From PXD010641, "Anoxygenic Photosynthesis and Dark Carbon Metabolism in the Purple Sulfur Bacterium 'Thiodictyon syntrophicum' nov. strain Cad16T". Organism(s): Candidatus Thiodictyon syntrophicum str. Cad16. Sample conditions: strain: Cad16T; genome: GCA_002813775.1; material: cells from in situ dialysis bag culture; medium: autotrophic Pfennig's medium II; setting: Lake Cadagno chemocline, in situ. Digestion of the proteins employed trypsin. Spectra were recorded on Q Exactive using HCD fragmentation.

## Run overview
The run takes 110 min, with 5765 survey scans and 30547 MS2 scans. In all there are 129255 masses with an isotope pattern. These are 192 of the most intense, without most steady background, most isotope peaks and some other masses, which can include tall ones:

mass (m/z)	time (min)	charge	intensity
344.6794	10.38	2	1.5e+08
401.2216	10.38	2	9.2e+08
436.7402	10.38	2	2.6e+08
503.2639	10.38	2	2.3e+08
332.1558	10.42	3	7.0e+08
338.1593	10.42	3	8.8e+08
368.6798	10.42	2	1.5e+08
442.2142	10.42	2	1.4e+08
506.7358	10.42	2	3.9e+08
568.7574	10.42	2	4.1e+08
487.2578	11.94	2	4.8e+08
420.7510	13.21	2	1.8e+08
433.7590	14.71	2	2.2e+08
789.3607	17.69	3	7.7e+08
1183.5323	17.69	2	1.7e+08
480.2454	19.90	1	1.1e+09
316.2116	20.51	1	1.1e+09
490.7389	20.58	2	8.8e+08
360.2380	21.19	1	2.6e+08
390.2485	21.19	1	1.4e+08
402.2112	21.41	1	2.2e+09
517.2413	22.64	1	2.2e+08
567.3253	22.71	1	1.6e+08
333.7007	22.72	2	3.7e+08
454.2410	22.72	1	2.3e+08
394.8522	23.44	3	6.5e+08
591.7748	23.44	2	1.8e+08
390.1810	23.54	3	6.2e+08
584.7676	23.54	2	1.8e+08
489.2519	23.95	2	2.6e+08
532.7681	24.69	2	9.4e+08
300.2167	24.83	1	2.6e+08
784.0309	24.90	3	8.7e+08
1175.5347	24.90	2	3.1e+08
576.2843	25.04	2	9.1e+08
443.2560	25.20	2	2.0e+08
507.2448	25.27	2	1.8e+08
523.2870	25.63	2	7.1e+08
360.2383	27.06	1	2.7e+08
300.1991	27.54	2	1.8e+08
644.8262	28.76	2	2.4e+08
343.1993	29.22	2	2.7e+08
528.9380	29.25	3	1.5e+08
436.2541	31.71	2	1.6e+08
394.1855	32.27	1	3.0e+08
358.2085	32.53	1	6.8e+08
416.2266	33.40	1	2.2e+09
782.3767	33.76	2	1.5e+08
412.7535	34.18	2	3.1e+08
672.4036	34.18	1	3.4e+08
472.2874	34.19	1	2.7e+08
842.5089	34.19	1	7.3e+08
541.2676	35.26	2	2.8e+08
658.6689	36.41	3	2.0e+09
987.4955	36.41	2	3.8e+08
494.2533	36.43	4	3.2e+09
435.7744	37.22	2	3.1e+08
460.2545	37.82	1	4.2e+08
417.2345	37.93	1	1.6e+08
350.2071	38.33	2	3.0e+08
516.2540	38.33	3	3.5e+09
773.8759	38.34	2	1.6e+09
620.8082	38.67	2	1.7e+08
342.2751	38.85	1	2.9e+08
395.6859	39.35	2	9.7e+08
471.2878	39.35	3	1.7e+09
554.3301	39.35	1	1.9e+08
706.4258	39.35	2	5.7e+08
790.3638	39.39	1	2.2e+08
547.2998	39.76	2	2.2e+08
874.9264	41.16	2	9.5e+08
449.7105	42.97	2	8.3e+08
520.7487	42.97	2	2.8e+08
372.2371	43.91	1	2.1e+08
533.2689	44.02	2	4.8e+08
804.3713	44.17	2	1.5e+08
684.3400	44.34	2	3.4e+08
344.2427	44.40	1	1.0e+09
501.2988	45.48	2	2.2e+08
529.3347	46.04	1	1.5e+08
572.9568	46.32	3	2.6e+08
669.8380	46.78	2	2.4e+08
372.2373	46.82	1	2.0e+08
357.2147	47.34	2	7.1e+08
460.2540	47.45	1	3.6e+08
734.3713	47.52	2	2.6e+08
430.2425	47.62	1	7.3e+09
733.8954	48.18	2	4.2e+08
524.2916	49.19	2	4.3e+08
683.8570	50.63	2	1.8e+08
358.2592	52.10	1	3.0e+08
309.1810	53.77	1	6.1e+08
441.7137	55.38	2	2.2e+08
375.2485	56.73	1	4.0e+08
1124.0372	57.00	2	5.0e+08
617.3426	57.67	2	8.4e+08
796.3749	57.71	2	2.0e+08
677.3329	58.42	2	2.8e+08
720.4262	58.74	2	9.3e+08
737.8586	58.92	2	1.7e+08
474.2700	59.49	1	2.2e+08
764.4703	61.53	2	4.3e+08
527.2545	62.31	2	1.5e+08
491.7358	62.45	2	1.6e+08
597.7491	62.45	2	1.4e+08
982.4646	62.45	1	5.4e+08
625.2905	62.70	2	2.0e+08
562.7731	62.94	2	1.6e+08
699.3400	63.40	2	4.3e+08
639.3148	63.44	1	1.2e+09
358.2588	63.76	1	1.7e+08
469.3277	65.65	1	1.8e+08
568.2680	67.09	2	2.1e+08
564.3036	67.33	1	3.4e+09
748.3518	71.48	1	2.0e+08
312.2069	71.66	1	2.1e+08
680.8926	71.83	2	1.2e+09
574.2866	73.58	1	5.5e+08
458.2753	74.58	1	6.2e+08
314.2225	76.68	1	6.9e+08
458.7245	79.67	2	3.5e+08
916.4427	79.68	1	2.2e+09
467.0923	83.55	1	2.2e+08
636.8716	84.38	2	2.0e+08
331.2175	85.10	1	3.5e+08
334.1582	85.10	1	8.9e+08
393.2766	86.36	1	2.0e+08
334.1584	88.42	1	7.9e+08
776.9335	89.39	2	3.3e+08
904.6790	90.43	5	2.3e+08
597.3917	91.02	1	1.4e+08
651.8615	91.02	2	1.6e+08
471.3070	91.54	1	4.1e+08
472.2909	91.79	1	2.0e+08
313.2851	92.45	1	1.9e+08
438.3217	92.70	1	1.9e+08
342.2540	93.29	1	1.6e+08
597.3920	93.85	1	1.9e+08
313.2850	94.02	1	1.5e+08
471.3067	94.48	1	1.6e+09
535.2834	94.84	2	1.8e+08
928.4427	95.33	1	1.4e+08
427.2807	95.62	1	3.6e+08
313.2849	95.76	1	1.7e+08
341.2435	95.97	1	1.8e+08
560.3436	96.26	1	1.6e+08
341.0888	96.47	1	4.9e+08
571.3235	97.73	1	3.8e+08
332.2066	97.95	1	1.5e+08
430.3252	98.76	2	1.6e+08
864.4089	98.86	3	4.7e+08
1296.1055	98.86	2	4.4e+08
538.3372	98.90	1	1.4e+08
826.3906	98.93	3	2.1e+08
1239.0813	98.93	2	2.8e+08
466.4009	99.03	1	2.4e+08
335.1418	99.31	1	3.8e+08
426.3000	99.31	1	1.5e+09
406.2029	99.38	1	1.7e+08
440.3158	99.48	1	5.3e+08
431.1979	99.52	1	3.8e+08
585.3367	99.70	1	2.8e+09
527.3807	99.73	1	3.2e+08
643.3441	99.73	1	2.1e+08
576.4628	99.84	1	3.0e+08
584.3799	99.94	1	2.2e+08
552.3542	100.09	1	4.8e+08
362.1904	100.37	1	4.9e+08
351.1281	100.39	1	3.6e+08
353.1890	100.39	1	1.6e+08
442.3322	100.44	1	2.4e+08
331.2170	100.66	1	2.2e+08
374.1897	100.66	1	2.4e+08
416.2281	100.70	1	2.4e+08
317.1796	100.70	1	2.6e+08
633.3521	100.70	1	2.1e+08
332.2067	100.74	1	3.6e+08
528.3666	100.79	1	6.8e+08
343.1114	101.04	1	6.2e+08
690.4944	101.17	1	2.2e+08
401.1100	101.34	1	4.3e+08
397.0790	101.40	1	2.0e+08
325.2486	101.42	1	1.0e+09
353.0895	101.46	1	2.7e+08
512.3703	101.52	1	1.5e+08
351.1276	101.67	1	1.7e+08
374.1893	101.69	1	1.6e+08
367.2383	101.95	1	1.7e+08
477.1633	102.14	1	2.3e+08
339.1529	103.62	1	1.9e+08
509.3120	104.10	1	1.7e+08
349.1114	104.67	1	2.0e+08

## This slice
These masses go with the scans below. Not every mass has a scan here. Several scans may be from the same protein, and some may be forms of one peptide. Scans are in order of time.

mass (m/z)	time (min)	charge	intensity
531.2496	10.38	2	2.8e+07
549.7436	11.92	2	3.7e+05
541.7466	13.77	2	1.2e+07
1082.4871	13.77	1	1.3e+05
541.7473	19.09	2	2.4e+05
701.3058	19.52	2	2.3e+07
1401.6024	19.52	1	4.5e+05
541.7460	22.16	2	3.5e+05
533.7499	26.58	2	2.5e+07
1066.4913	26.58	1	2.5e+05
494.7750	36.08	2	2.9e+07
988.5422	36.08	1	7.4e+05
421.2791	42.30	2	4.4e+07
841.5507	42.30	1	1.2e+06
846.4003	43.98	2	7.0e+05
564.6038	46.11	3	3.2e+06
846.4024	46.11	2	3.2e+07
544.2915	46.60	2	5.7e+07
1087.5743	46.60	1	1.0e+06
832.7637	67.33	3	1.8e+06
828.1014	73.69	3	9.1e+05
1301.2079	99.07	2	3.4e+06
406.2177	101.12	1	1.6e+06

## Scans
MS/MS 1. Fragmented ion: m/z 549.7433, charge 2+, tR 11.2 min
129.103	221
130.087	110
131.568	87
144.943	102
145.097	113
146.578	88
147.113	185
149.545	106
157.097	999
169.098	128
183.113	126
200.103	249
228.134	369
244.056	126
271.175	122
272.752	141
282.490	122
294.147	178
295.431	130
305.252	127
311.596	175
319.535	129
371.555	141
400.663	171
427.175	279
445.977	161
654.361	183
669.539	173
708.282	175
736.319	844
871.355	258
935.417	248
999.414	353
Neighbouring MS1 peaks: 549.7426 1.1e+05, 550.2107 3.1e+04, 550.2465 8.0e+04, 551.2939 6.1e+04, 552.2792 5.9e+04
Sequence: VGAATEM[Oxidation]EM[Oxidation]K
ID confidence: secure, 99%
Source protein: Chaperonin GroEL (groEL, A0A2K8UEQ2, Candidatus Thiodictyon)
Ion assignments: 157.097 -> b2; 736.319 -> y6-CH4SO; 228.134 -> b3; 999.414 -> y9; 427.175 -> y7-H2O(2+); 871.355 -> y7; 200.103 -> int GAA; 935.417 -> y9-CH4SO; 129.103 -> a2; 147.113 -> y1; 294.147 -> y2; 400.663 -> y6(2+); 130.087 -> y1-NH3

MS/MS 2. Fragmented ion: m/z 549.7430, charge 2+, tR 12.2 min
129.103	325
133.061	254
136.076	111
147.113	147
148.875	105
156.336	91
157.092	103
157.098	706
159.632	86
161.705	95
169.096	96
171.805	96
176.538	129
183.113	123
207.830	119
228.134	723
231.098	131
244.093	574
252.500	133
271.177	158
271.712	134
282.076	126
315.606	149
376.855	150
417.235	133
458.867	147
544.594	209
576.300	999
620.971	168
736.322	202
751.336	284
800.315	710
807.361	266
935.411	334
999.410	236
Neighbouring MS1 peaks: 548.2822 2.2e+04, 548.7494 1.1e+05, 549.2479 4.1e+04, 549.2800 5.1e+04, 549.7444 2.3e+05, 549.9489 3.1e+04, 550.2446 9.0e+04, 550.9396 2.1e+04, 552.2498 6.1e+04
Same precursor as scan 1. The peaks in common include that scan's b2, b3, y1 and y9.
Sequence: VGAATEM[Oxidation]EM[Oxidation]K
ID confidence: secure, 99%
Source protein: Chaperonin GroEL (groEL, A0A2K8UEQ2, Candidatus Thiodictyon)
Ion assignments: 228.134 -> b3; 800.315 -> y6; 157.098 -> b2; 935.411 -> y9-CH4SO; 129.103 -> a2; 807.361 -> y7-CH4SO; 999.410 -> y9; 736.322 -> y6-CH4SO; 147.113 -> y1

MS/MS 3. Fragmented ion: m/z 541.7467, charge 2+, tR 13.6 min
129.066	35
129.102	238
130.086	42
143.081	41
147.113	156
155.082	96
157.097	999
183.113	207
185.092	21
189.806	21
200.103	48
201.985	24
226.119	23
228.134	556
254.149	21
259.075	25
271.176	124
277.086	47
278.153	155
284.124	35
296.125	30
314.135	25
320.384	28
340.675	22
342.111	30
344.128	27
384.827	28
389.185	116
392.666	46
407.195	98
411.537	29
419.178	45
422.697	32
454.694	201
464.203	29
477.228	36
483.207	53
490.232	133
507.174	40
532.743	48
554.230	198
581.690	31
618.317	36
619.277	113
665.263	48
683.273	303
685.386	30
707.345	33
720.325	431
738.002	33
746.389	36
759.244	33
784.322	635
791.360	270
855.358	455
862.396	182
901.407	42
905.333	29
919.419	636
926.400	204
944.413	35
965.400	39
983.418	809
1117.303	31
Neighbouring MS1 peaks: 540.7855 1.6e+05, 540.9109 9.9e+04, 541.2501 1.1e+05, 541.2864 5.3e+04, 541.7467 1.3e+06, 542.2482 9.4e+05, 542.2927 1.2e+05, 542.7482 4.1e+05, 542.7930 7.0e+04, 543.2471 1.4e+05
Relative to scan 2, this peptide measures about 15.99 Da lighter. Shared peaks include that scan's b2, b3 and y1. Moved by the same mass: that scan's y6 to 784.322, y9 to 983.418.
Sequence: VGAATEM[Oxidation]EMK
ID confidence: secure, 99%
Source protein: Chaperonin GroEL (groEL, A0A2K8UEQ2, Candidatus Thiodictyon)
Ion assignments: 157.097 -> b2; 983.418 -> y9; 919.419 -> y9-CH4SO; 784.322 -> y6; 228.134 -> b3; 855.358 -> y7; 720.325 -> y6-CH4SO; 683.273 -> y5; 791.360 -> y7-CH4SO; 129.102 -> a2; 926.400 -> y8; 454.694 -> y8-H2O(2+); 554.230 -> y4; 862.396 -> y8-CH4SO; 147.113 -> y1; 278.153 -> y2; 490.232 -> y4-CH4SO; 389.185 -> y3-H2O; 619.277 -> y5-CH4SO; 407.195 -> y3; 483.207 -> y9-H2O(2+); 200.103 -> int GAA; 532.743 -> prec-H2O(2+); 665.263 -> y5-H2O; 277.086 -> int EM[Oxidation]; 392.666 -> y6(2+); 419.178 -> y7-H2O(2+); 130.086 -> y1-NH3; 143.081 -> int AA; 507.174 -> int TEM[Oxidation]E; 965.400 -> y9-H2O; 129.066 -> int GA; 259.075 -> int EM[Oxidation]-H2O

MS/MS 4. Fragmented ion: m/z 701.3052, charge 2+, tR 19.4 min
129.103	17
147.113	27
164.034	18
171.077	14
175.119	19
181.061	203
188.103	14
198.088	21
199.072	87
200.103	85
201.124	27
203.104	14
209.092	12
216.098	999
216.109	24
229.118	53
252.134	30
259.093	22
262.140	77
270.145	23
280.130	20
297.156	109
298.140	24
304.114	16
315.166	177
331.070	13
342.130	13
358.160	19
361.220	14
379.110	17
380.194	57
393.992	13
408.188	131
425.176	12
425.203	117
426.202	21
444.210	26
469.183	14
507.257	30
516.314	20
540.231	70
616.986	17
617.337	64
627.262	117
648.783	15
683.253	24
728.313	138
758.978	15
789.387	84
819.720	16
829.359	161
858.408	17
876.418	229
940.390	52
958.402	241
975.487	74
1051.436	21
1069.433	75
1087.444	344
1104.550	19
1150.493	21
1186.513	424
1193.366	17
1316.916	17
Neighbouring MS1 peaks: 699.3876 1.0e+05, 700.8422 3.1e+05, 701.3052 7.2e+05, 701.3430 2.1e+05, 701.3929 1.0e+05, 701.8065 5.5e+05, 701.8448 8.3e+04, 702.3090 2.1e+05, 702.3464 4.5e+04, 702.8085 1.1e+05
Sequence: SQVEETTSDYDK
ID confidence: secure, 99%
Source protein: Chaperonin GroEL (groEL, A0A2K8UEQ2, Candidatus Thiodictyon)
Ion assignments: 216.098 -> b2; 1186.513 -> y10; 1087.444 -> y9; 958.402 -> y8; 315.166 -> b3; 829.359 -> y7; 728.313 -> y6; 425.203 -> y3; 627.262 -> y5; 297.156 -> b3-H2O; 199.072 -> b2-NH3; 262.140 -> y2; 1069.433 -> y9-H2O; 540.231 -> y4; 229.118 -> int VE; 940.390 -> y8-H2O; 201.124 -> int VE-CO; 147.113 -> y1; 444.210 -> b4; 298.140 -> b3-NH3; 259.093 -> int EE; 426.202 -> b4-H2O; 198.088 -> b2-H2O; 358.160 -> int VEE; 129.103 -> y1-H2O; 304.114 -> int TSD; 648.783 -> y11-H2O(2+); 188.103 -> a2; 203.104 -> int TT

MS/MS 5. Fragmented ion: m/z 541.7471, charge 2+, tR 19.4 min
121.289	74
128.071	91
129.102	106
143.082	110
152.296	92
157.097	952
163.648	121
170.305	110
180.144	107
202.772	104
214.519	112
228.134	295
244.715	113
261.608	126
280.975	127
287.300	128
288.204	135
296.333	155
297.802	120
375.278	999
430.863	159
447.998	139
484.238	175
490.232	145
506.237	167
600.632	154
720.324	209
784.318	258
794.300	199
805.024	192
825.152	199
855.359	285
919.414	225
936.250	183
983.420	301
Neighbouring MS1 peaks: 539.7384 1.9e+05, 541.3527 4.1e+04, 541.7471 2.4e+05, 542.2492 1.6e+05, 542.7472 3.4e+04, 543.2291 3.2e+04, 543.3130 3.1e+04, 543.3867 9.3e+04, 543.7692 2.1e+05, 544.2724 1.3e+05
Sequence: VGAATEMEM[Oxidation]K
ID confidence: uncertain, 50%
Other contenders: VGAATEM[Oxidation]EMK, uncertain, 40%
The site of the modification is ambiguous.
Source protein: Chaperonin GroEL (groEL, A0A2K8UEQ2, Candidatus Thiodictyon)
Ion assignments (top candidate): 157.097 -> b2; 983.420 -> y9; 228.134 -> b3; 855.359 -> y7; 784.318 -> y6; 919.414 -> y9-CH4SO; 720.324 -> y6-CH4SO; 490.232 -> y4-CH4SO; 129.102 -> a2

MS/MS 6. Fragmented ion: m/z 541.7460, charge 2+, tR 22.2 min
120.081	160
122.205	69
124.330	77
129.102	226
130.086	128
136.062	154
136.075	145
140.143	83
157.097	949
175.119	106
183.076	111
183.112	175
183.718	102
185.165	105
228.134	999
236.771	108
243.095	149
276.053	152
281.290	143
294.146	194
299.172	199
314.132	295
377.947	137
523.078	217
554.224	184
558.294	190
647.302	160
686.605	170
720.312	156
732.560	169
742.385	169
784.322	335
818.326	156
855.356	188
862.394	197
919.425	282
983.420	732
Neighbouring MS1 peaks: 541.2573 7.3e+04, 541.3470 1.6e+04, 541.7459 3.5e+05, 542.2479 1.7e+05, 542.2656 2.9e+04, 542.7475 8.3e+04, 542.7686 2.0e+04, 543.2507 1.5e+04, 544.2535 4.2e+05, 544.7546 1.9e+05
The same precursor as scan 3, but 9 min later. A modification may sit on another residue here, which would move the fragments between the two sites. The peaks in common include scan 3's b2, b3, y4, y6, y7 and y9.
Sequence: VGAATEMEM[Oxidation]K
ID confidence: probable, 90%
Other contenders: VGAATEM[Oxidation]EMK, outside chance, 10%
The site of the modification is ambiguous.
Source protein: Chaperonin GroEL (groEL, A0A2K8UEQ2, Candidatus Thiodictyon)
Ion assignments (top candidate): 228.134 -> b3; 157.097 -> b2; 983.420 -> y9; 784.322 -> y6; 129.102 -> a2; 299.172 -> b4; 862.394 -> y8-CH4SO; 294.146 -> y2; 855.356 -> y7; 554.224 -> y4; 130.086 -> y1-NH3

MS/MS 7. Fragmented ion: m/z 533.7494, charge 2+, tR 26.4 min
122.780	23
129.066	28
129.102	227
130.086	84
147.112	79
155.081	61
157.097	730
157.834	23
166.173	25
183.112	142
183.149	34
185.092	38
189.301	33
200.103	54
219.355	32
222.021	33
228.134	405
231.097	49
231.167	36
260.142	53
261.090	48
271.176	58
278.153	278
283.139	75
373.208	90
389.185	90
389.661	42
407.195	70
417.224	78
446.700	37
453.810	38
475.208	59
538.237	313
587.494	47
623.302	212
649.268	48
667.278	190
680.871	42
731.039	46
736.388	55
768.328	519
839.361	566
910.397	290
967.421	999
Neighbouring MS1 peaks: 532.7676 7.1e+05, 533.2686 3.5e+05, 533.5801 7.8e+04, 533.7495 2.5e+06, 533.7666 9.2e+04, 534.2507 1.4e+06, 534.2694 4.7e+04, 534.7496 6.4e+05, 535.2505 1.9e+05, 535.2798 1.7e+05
Relative to scan 6, the neutral mass is about 15.99 Da lighter. Recurring here: that scan's b2 and b3. Shifted by that mass: scan 6's y2 to 278.153, y4 to 538.237, y6 to 768.328, y7 to 839.361, y9 to 967.421.
Sequence: VGAATEMEMK
ID confidence: secure, 99%
Source protein: Chaperonin GroEL (groEL, A0A2K8UEQ2, Candidatus Thiodictyon)
Ion assignments: 967.421 -> y9; 157.097 -> b2; 839.361 -> y7; 768.328 -> y6; 228.134 -> b3; 538.237 -> y4; 910.397 -> y8; 278.153 -> y2; 129.102 -> a2; 667.278 -> y5; 389.185 -> y3-H2O; 130.086 -> y1-NH3; 147.112 -> y1; 407.195 -> y3; 475.208 -> y9-H2O(2+); 200.103 -> int GAA; 260.142 -> y2-H2O; 231.097 -> int TE; 261.090 -> int EM; 649.268 -> y5-H2O; 446.700 -> y8-H2O(2+); 129.066 -> int GA

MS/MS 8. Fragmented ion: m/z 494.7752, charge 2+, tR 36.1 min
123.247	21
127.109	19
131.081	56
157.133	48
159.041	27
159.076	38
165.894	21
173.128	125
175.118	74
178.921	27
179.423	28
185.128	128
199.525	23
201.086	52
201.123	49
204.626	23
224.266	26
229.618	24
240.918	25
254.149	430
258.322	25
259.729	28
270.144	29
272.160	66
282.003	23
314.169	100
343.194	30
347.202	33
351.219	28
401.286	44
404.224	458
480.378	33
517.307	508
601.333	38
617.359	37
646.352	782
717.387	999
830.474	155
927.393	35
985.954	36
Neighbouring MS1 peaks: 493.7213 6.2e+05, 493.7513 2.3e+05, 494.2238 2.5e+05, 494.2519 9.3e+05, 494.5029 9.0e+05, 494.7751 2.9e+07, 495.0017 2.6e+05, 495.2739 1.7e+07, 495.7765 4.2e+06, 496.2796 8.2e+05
Sequence: ASLAELGTAR
ID confidence: secure, 99%
Source protein: Chaperonin GroEL (groEL, A0A2K8UEQ2, Candidatus Thiodictyon)
Ion assignments: 717.387 -> y7; 646.352 -> y6; 517.307 -> y5; 404.224 -> y4; 254.149 -> b3-H2O; 830.474 -> y8; 185.128 -> int LA; 173.128 -> int SL-CO; 314.169 -> int LAE; 175.118 -> y1; 272.160 -> b3; 131.081 -> a2; 201.086 -> int AE; 201.123 -> int SL; 157.133 -> int LA-CO; 159.076 -> b2; 347.202 -> y3; 343.194 -> b4

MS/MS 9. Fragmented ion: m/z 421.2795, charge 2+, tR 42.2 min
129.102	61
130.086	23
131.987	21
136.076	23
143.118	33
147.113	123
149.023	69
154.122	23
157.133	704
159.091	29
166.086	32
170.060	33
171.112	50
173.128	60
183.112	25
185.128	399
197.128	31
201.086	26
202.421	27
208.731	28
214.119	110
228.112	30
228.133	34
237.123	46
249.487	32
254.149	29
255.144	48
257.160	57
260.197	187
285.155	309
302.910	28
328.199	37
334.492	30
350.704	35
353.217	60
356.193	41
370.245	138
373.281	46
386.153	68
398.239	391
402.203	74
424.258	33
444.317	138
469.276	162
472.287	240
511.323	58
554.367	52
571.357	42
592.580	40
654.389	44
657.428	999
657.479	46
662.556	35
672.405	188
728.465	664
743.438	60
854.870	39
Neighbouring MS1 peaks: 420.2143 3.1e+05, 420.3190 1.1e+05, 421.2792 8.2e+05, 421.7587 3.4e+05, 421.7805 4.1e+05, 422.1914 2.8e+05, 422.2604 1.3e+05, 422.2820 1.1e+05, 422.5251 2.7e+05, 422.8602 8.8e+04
Sequence: LAGGVALIK
ID confidence: secure, 99%
Source protein: Chaperonin GroEL (groEL, A0A2K8UEQ2, Candidatus Thiodictyon)
Ion assignments: 657.428 -> y7; 157.133 -> a2; 728.465 -> y8; 185.128 -> b2; 398.239 -> b5; 285.155 -> int AGGV; 260.197 -> y2; 469.276 -> b6; 444.317 -> y4; 370.245 -> a5; 147.113 -> y1; 214.119 -> int GGV; 129.102 -> y1-H2O; 171.112 -> int VA; 373.281 -> y3; 228.133 -> int GVA; 143.118 -> int VA-CO; 130.086 -> y1-NH3

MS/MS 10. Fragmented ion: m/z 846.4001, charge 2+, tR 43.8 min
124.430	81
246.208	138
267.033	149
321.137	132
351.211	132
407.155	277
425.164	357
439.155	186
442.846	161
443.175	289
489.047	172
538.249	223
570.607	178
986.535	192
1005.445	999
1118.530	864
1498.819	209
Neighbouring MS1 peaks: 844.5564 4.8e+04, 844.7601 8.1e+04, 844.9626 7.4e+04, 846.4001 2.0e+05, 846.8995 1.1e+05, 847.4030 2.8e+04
Sequence: EETTIIDGAGSENDIK
ID confidence: uncertain, 60%
Source protein: Chaperonin GroEL (groEL, A0A2K8UEQ2, Candidatus Thiodictyon), if the peptide is right
Ion assignments: 1005.445 -> y10; 1118.530 -> y11; 443.175 -> b4-H2O

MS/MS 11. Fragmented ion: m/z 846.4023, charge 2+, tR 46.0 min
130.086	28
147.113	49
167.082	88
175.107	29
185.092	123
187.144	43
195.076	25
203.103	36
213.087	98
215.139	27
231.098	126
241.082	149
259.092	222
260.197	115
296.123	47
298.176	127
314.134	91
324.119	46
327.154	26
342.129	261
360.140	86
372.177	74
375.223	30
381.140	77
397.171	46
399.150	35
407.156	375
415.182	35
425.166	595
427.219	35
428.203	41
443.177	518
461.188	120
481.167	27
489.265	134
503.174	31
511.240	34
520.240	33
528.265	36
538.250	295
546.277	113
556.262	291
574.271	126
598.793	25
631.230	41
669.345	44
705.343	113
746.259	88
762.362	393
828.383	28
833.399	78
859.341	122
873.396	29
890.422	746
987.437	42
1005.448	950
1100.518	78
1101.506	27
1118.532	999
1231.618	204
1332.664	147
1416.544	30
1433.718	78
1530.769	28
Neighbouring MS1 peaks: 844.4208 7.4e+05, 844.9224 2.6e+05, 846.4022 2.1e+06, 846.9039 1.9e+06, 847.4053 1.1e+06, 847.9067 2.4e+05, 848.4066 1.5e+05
Sequence: EETTIIDGAGSENDIK
ID confidence: secure, 99%
Source protein: Chaperonin GroEL (groEL, A0A2K8UEQ2, Candidatus Thiodictyon)
Ion assignments: 1118.532 -> y11; 1005.448 -> y10; 890.422 -> y9; 443.177 -> b4-H2O; 762.362 -> y7; 556.262 -> b5-H2O; 342.129 -> b3-H2O; 259.092 -> b2; 1231.618 -> y12; 241.082 -> b2-H2O; 1332.664 -> y13; 489.265 -> y4; 574.271 -> b5; 231.098 -> a2; 185.092 -> int TT-H2O; 461.188 -> b4; 260.197 -> y2; 705.343 -> y6; 546.277 -> a5; 360.140 -> b3; 833.399 -> y8; 1433.718 -> y14; 1100.518 -> y11-H2O; 147.113 -> y1; 669.345 -> b6-H2O; 187.144 -> int TI-CO; 987.437 -> y10-H2O; 203.103 -> int TT; 375.223 -> y3; 873.396 -> y9-NH3; 175.107 -> int TT-CO; 130.086 -> y1-NH3; 1101.506 -> y11-NH3; 215.139 -> int TI

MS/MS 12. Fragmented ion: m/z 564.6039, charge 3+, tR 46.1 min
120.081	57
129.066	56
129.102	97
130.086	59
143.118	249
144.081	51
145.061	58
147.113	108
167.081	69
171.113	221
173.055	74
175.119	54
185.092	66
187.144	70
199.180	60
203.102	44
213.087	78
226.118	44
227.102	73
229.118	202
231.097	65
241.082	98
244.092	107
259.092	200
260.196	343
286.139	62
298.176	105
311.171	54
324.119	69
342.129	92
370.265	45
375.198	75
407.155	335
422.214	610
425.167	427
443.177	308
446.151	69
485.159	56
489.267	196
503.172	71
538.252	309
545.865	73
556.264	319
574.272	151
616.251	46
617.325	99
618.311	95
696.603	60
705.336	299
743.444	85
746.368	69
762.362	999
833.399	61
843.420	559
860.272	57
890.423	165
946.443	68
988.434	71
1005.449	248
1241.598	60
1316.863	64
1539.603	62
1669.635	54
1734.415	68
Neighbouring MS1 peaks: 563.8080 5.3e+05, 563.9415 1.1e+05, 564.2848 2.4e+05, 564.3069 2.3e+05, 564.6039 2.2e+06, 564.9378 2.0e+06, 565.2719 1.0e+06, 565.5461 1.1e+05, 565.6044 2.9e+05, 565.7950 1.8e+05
The same neutral mass as scan 11, at another charge and at about the same time. The peaks in common include that scan's y1, y2, y4, y6, y7, y8, y9 and y10.
Sequence: EETTIIDGAGSENDIK
ID confidence: secure, 99%
Source protein: Chaperonin GroEL (groEL, A0A2K8UEQ2, Candidatus Thiodictyon)
Ion assignments: 762.362 -> y7; 260.196 -> y2; 556.264 -> b5-H2O; 443.177 -> b4-H2O; 705.336 -> y6; 1005.449 -> y10; 229.118 -> int ID; 259.092 -> b2; 489.267 -> y4; 890.423 -> y9; 574.272 -> b5; 147.113 -> y1; 244.092 -> int EN; 241.082 -> b2-H2O; 129.102 -> y1-H2O; 618.311 -> y5; 342.129 -> b3-H2O; 173.055 -> int DG; 446.151 -> int SEND; 185.092 -> int TT-H2O; 231.097 -> a2; 286.139 -> int IDG; 833.399 -> y8; 130.086 -> y1-NH3; 145.061 -> int GS; 129.066 -> int GA; 203.102 -> int TT

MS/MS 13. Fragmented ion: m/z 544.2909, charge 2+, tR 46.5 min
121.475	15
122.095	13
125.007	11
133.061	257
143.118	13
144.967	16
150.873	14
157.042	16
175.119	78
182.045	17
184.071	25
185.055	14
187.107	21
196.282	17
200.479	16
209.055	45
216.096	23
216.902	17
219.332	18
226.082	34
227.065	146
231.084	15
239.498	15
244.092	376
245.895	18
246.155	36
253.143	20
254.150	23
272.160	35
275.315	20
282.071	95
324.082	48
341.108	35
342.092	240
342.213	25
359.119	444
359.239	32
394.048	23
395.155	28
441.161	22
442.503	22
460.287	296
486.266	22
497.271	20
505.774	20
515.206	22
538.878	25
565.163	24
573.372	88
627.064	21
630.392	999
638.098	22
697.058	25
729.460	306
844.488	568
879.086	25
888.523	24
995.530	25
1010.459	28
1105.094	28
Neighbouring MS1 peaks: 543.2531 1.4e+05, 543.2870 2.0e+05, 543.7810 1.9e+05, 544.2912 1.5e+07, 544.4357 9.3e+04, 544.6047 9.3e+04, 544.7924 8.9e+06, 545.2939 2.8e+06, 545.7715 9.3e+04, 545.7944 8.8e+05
Sequence: DQDVGITIAR
ID confidence: secure, 99%
Source protein: Chaperonin GroEL (groEL, A0A2K8UEQ2, Candidatus Thiodictyon)
Ion assignments: 630.392 -> y6; 844.488 -> y8; 359.119 -> b3; 244.092 -> b2; 729.460 -> y7; 460.287 -> y4; 342.092 -> b3-NH3; 227.065 -> b2-NH3; 573.372 -> y5; 175.119 -> y1; 246.155 -> y2; 272.160 -> int GIT; 341.108 -> b3-H2O; 226.082 -> b2-H2O; 359.239 -> y3; 342.213 -> y3-NH3; 254.150 -> int GIT-H2O; 216.096 -> a2; 441.161 -> b4-NH3; 515.206 -> b5

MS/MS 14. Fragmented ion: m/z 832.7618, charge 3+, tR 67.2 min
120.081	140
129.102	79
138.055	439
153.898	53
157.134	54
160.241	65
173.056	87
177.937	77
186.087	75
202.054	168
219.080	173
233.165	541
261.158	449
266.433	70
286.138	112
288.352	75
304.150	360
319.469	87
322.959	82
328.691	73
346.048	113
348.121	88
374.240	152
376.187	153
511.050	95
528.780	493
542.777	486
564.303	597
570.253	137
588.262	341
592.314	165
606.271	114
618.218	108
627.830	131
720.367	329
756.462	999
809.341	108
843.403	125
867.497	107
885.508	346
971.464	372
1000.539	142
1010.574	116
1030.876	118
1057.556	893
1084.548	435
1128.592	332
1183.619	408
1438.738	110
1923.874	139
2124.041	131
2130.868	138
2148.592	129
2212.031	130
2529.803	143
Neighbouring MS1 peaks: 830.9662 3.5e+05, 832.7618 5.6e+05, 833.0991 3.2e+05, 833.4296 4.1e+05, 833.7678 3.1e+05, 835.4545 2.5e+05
Sequence: AM[Oxidation]EEPLRQIVANAGDEPSVVLNK
ID confidence: secure, 99%
Source protein: Chaperonin GroEL (groEL, A0A2K8UEQ2, Candidatus Thiodictyon)
Ion assignments: 756.462 -> y7; 1057.556 -> y10; 542.777 -> b9(2+); 261.158 -> y2; 1084.548 -> b9; 1183.619 -> b10; 971.464 -> b8; 885.508 -> y8; 1128.592 -> y11; 720.367 -> b13(2+); 219.080 -> b2; 592.314 -> b10(2+); 374.240 -> y3; 1000.539 -> y9; 627.830 -> b11(2+); 843.403 -> b7; 1010.574 -> y19(2+); 867.497 -> y8-H2O; 348.121 -> b3; 173.056 -> int GD; 129.102 -> y1-H2O; 186.087 -> int AN

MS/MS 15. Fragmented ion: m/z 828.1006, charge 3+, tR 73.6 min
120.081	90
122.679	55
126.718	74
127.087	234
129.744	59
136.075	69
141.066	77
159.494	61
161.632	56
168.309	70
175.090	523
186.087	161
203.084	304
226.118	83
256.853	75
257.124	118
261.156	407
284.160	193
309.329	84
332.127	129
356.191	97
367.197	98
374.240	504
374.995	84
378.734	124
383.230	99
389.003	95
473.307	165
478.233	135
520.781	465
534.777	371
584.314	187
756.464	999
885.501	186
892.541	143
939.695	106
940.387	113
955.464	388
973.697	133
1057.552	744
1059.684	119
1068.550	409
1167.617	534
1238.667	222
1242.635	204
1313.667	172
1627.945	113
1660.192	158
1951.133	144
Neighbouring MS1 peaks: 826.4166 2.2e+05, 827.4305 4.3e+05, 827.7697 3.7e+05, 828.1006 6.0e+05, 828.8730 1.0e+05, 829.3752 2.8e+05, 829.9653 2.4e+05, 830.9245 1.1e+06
Sequence: AMEEPLRQIVANAGDEPSVVLNK isolated at M+2
ID confidence: secure, 99%
Source protein: Chaperonin GroEL (groEL, A0A2K8UEQ2, Candidatus Thiodictyon)
Ion assignments: 756.464 -> y7; 1057.552 -> y10; 1167.617 -> b10; 175.090 -> a2; 374.240 -> y3; 1068.550 -> b9; 261.156 -> y2; 955.464 -> b8; 534.777 -> b9(2+); 203.084 -> b2; 1242.635 -> y12; 284.160 -> int PSV; 584.314 -> b10(2+); 885.501 -> y8; 1313.667 -> y13; 473.307 -> y4; 186.087 -> int AN; 478.233 -> b8(2+); 332.127 -> b3; 378.734 -> y7(2+); 257.124 -> int ANA; 383.230 -> int PSVV; 356.191 -> int VANA

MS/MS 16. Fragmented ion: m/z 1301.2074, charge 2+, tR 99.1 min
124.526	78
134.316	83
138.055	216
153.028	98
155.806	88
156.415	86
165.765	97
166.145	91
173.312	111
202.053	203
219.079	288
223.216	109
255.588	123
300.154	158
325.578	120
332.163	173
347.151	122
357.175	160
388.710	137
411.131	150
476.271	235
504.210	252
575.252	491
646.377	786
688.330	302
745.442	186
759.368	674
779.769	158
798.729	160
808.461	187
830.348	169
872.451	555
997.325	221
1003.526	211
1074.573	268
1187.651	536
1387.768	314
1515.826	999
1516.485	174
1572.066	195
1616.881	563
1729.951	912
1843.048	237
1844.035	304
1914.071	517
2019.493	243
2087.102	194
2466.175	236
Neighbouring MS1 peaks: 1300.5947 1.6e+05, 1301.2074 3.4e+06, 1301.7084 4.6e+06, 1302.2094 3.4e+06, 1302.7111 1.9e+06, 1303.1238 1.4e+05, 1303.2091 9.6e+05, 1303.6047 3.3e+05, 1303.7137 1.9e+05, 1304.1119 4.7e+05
Sequence: AM[Oxidation]LQDIAILTGATVIAEEVGLSLEK
ID confidence: secure, 99%
Source protein: Chaperonin GroEL (groEL, A0A2K8UEQ2, Candidatus Thiodictyon)
Ion assignments: 1515.826 -> y15; 1729.951 -> y17; 646.377 -> y6; 759.368 -> b7; 1616.881 -> y16; 872.451 -> b8; 1187.651 -> y11; 1914.071 -> y19; 575.252 -> b5; 1387.768 -> y13; 688.330 -> b6; 219.079 -> b2; 1074.573 -> y10; 504.210 -> int M[Oxidation]LQD; 1843.048 -> y18; 476.271 -> y4; 1003.526 -> y9; 745.442 -> y7; 332.163 -> b3; 357.175 -> int LQD; 300.154 -> int DIA

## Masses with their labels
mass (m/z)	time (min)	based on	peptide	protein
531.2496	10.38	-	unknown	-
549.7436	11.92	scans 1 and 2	VGAATEM[Oxidation]EM[Oxidation]K	groEL
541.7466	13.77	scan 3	VGAATEM[Oxidation]EMK	groEL
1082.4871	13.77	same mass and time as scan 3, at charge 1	VGAATEM[Oxidation]EMK	groEL
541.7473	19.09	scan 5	VGAATEMEM[Oxidation]K (site uncertain)	groEL
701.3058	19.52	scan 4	SQVEETTSDYDK	groEL
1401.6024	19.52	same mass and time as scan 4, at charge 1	SQVEETTSDYDK	groEL
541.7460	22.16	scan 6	VGAATEMEM[Oxidation]K (site uncertain)	groEL
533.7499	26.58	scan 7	VGAATEMEMK	groEL
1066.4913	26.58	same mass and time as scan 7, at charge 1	VGAATEMEMK	groEL
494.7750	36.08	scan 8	ASLAELGTAR	groEL
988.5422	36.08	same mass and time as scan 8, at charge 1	ASLAELGTAR	groEL
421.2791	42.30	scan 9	LAGGVALIK	groEL
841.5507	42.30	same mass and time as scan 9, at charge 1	LAGGVALIK	groEL
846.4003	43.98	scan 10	EETTIIDGAGSENDIK (uncertain)	groEL, if the peptide is right
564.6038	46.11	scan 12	EETTIIDGAGSENDIK	groEL
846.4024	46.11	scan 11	EETTIIDGAGSENDIK	groEL
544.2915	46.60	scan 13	DQDVGITIAR	groEL
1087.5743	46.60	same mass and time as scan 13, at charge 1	DQDVGITIAR	groEL
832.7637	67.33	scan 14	AM[Oxidation]EEPLRQIVANAGDEPSVVLNK	groEL
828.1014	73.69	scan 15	AMEEPLRQIVANAGDEPSVVLNK isolated at M+2	groEL
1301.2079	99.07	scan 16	AM[Oxidation]LQDIAILTGATVIAEEVGLSLEK	groEL
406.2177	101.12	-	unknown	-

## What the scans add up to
- Scans 1, 2, 3, 4, 5, 6, 7, 8, 9, 11, 12, 13, 14, 15 and 16: 8 peptides of Chaperonin GroEL (groEL, A0A2K8UEQ2, Candidatus Thiodictyon). These scans cover residues 287-321, 328-343, 351-362, 372-390, 435-444 and 446-468 of its 553 residues. Scan 10 may belong here too.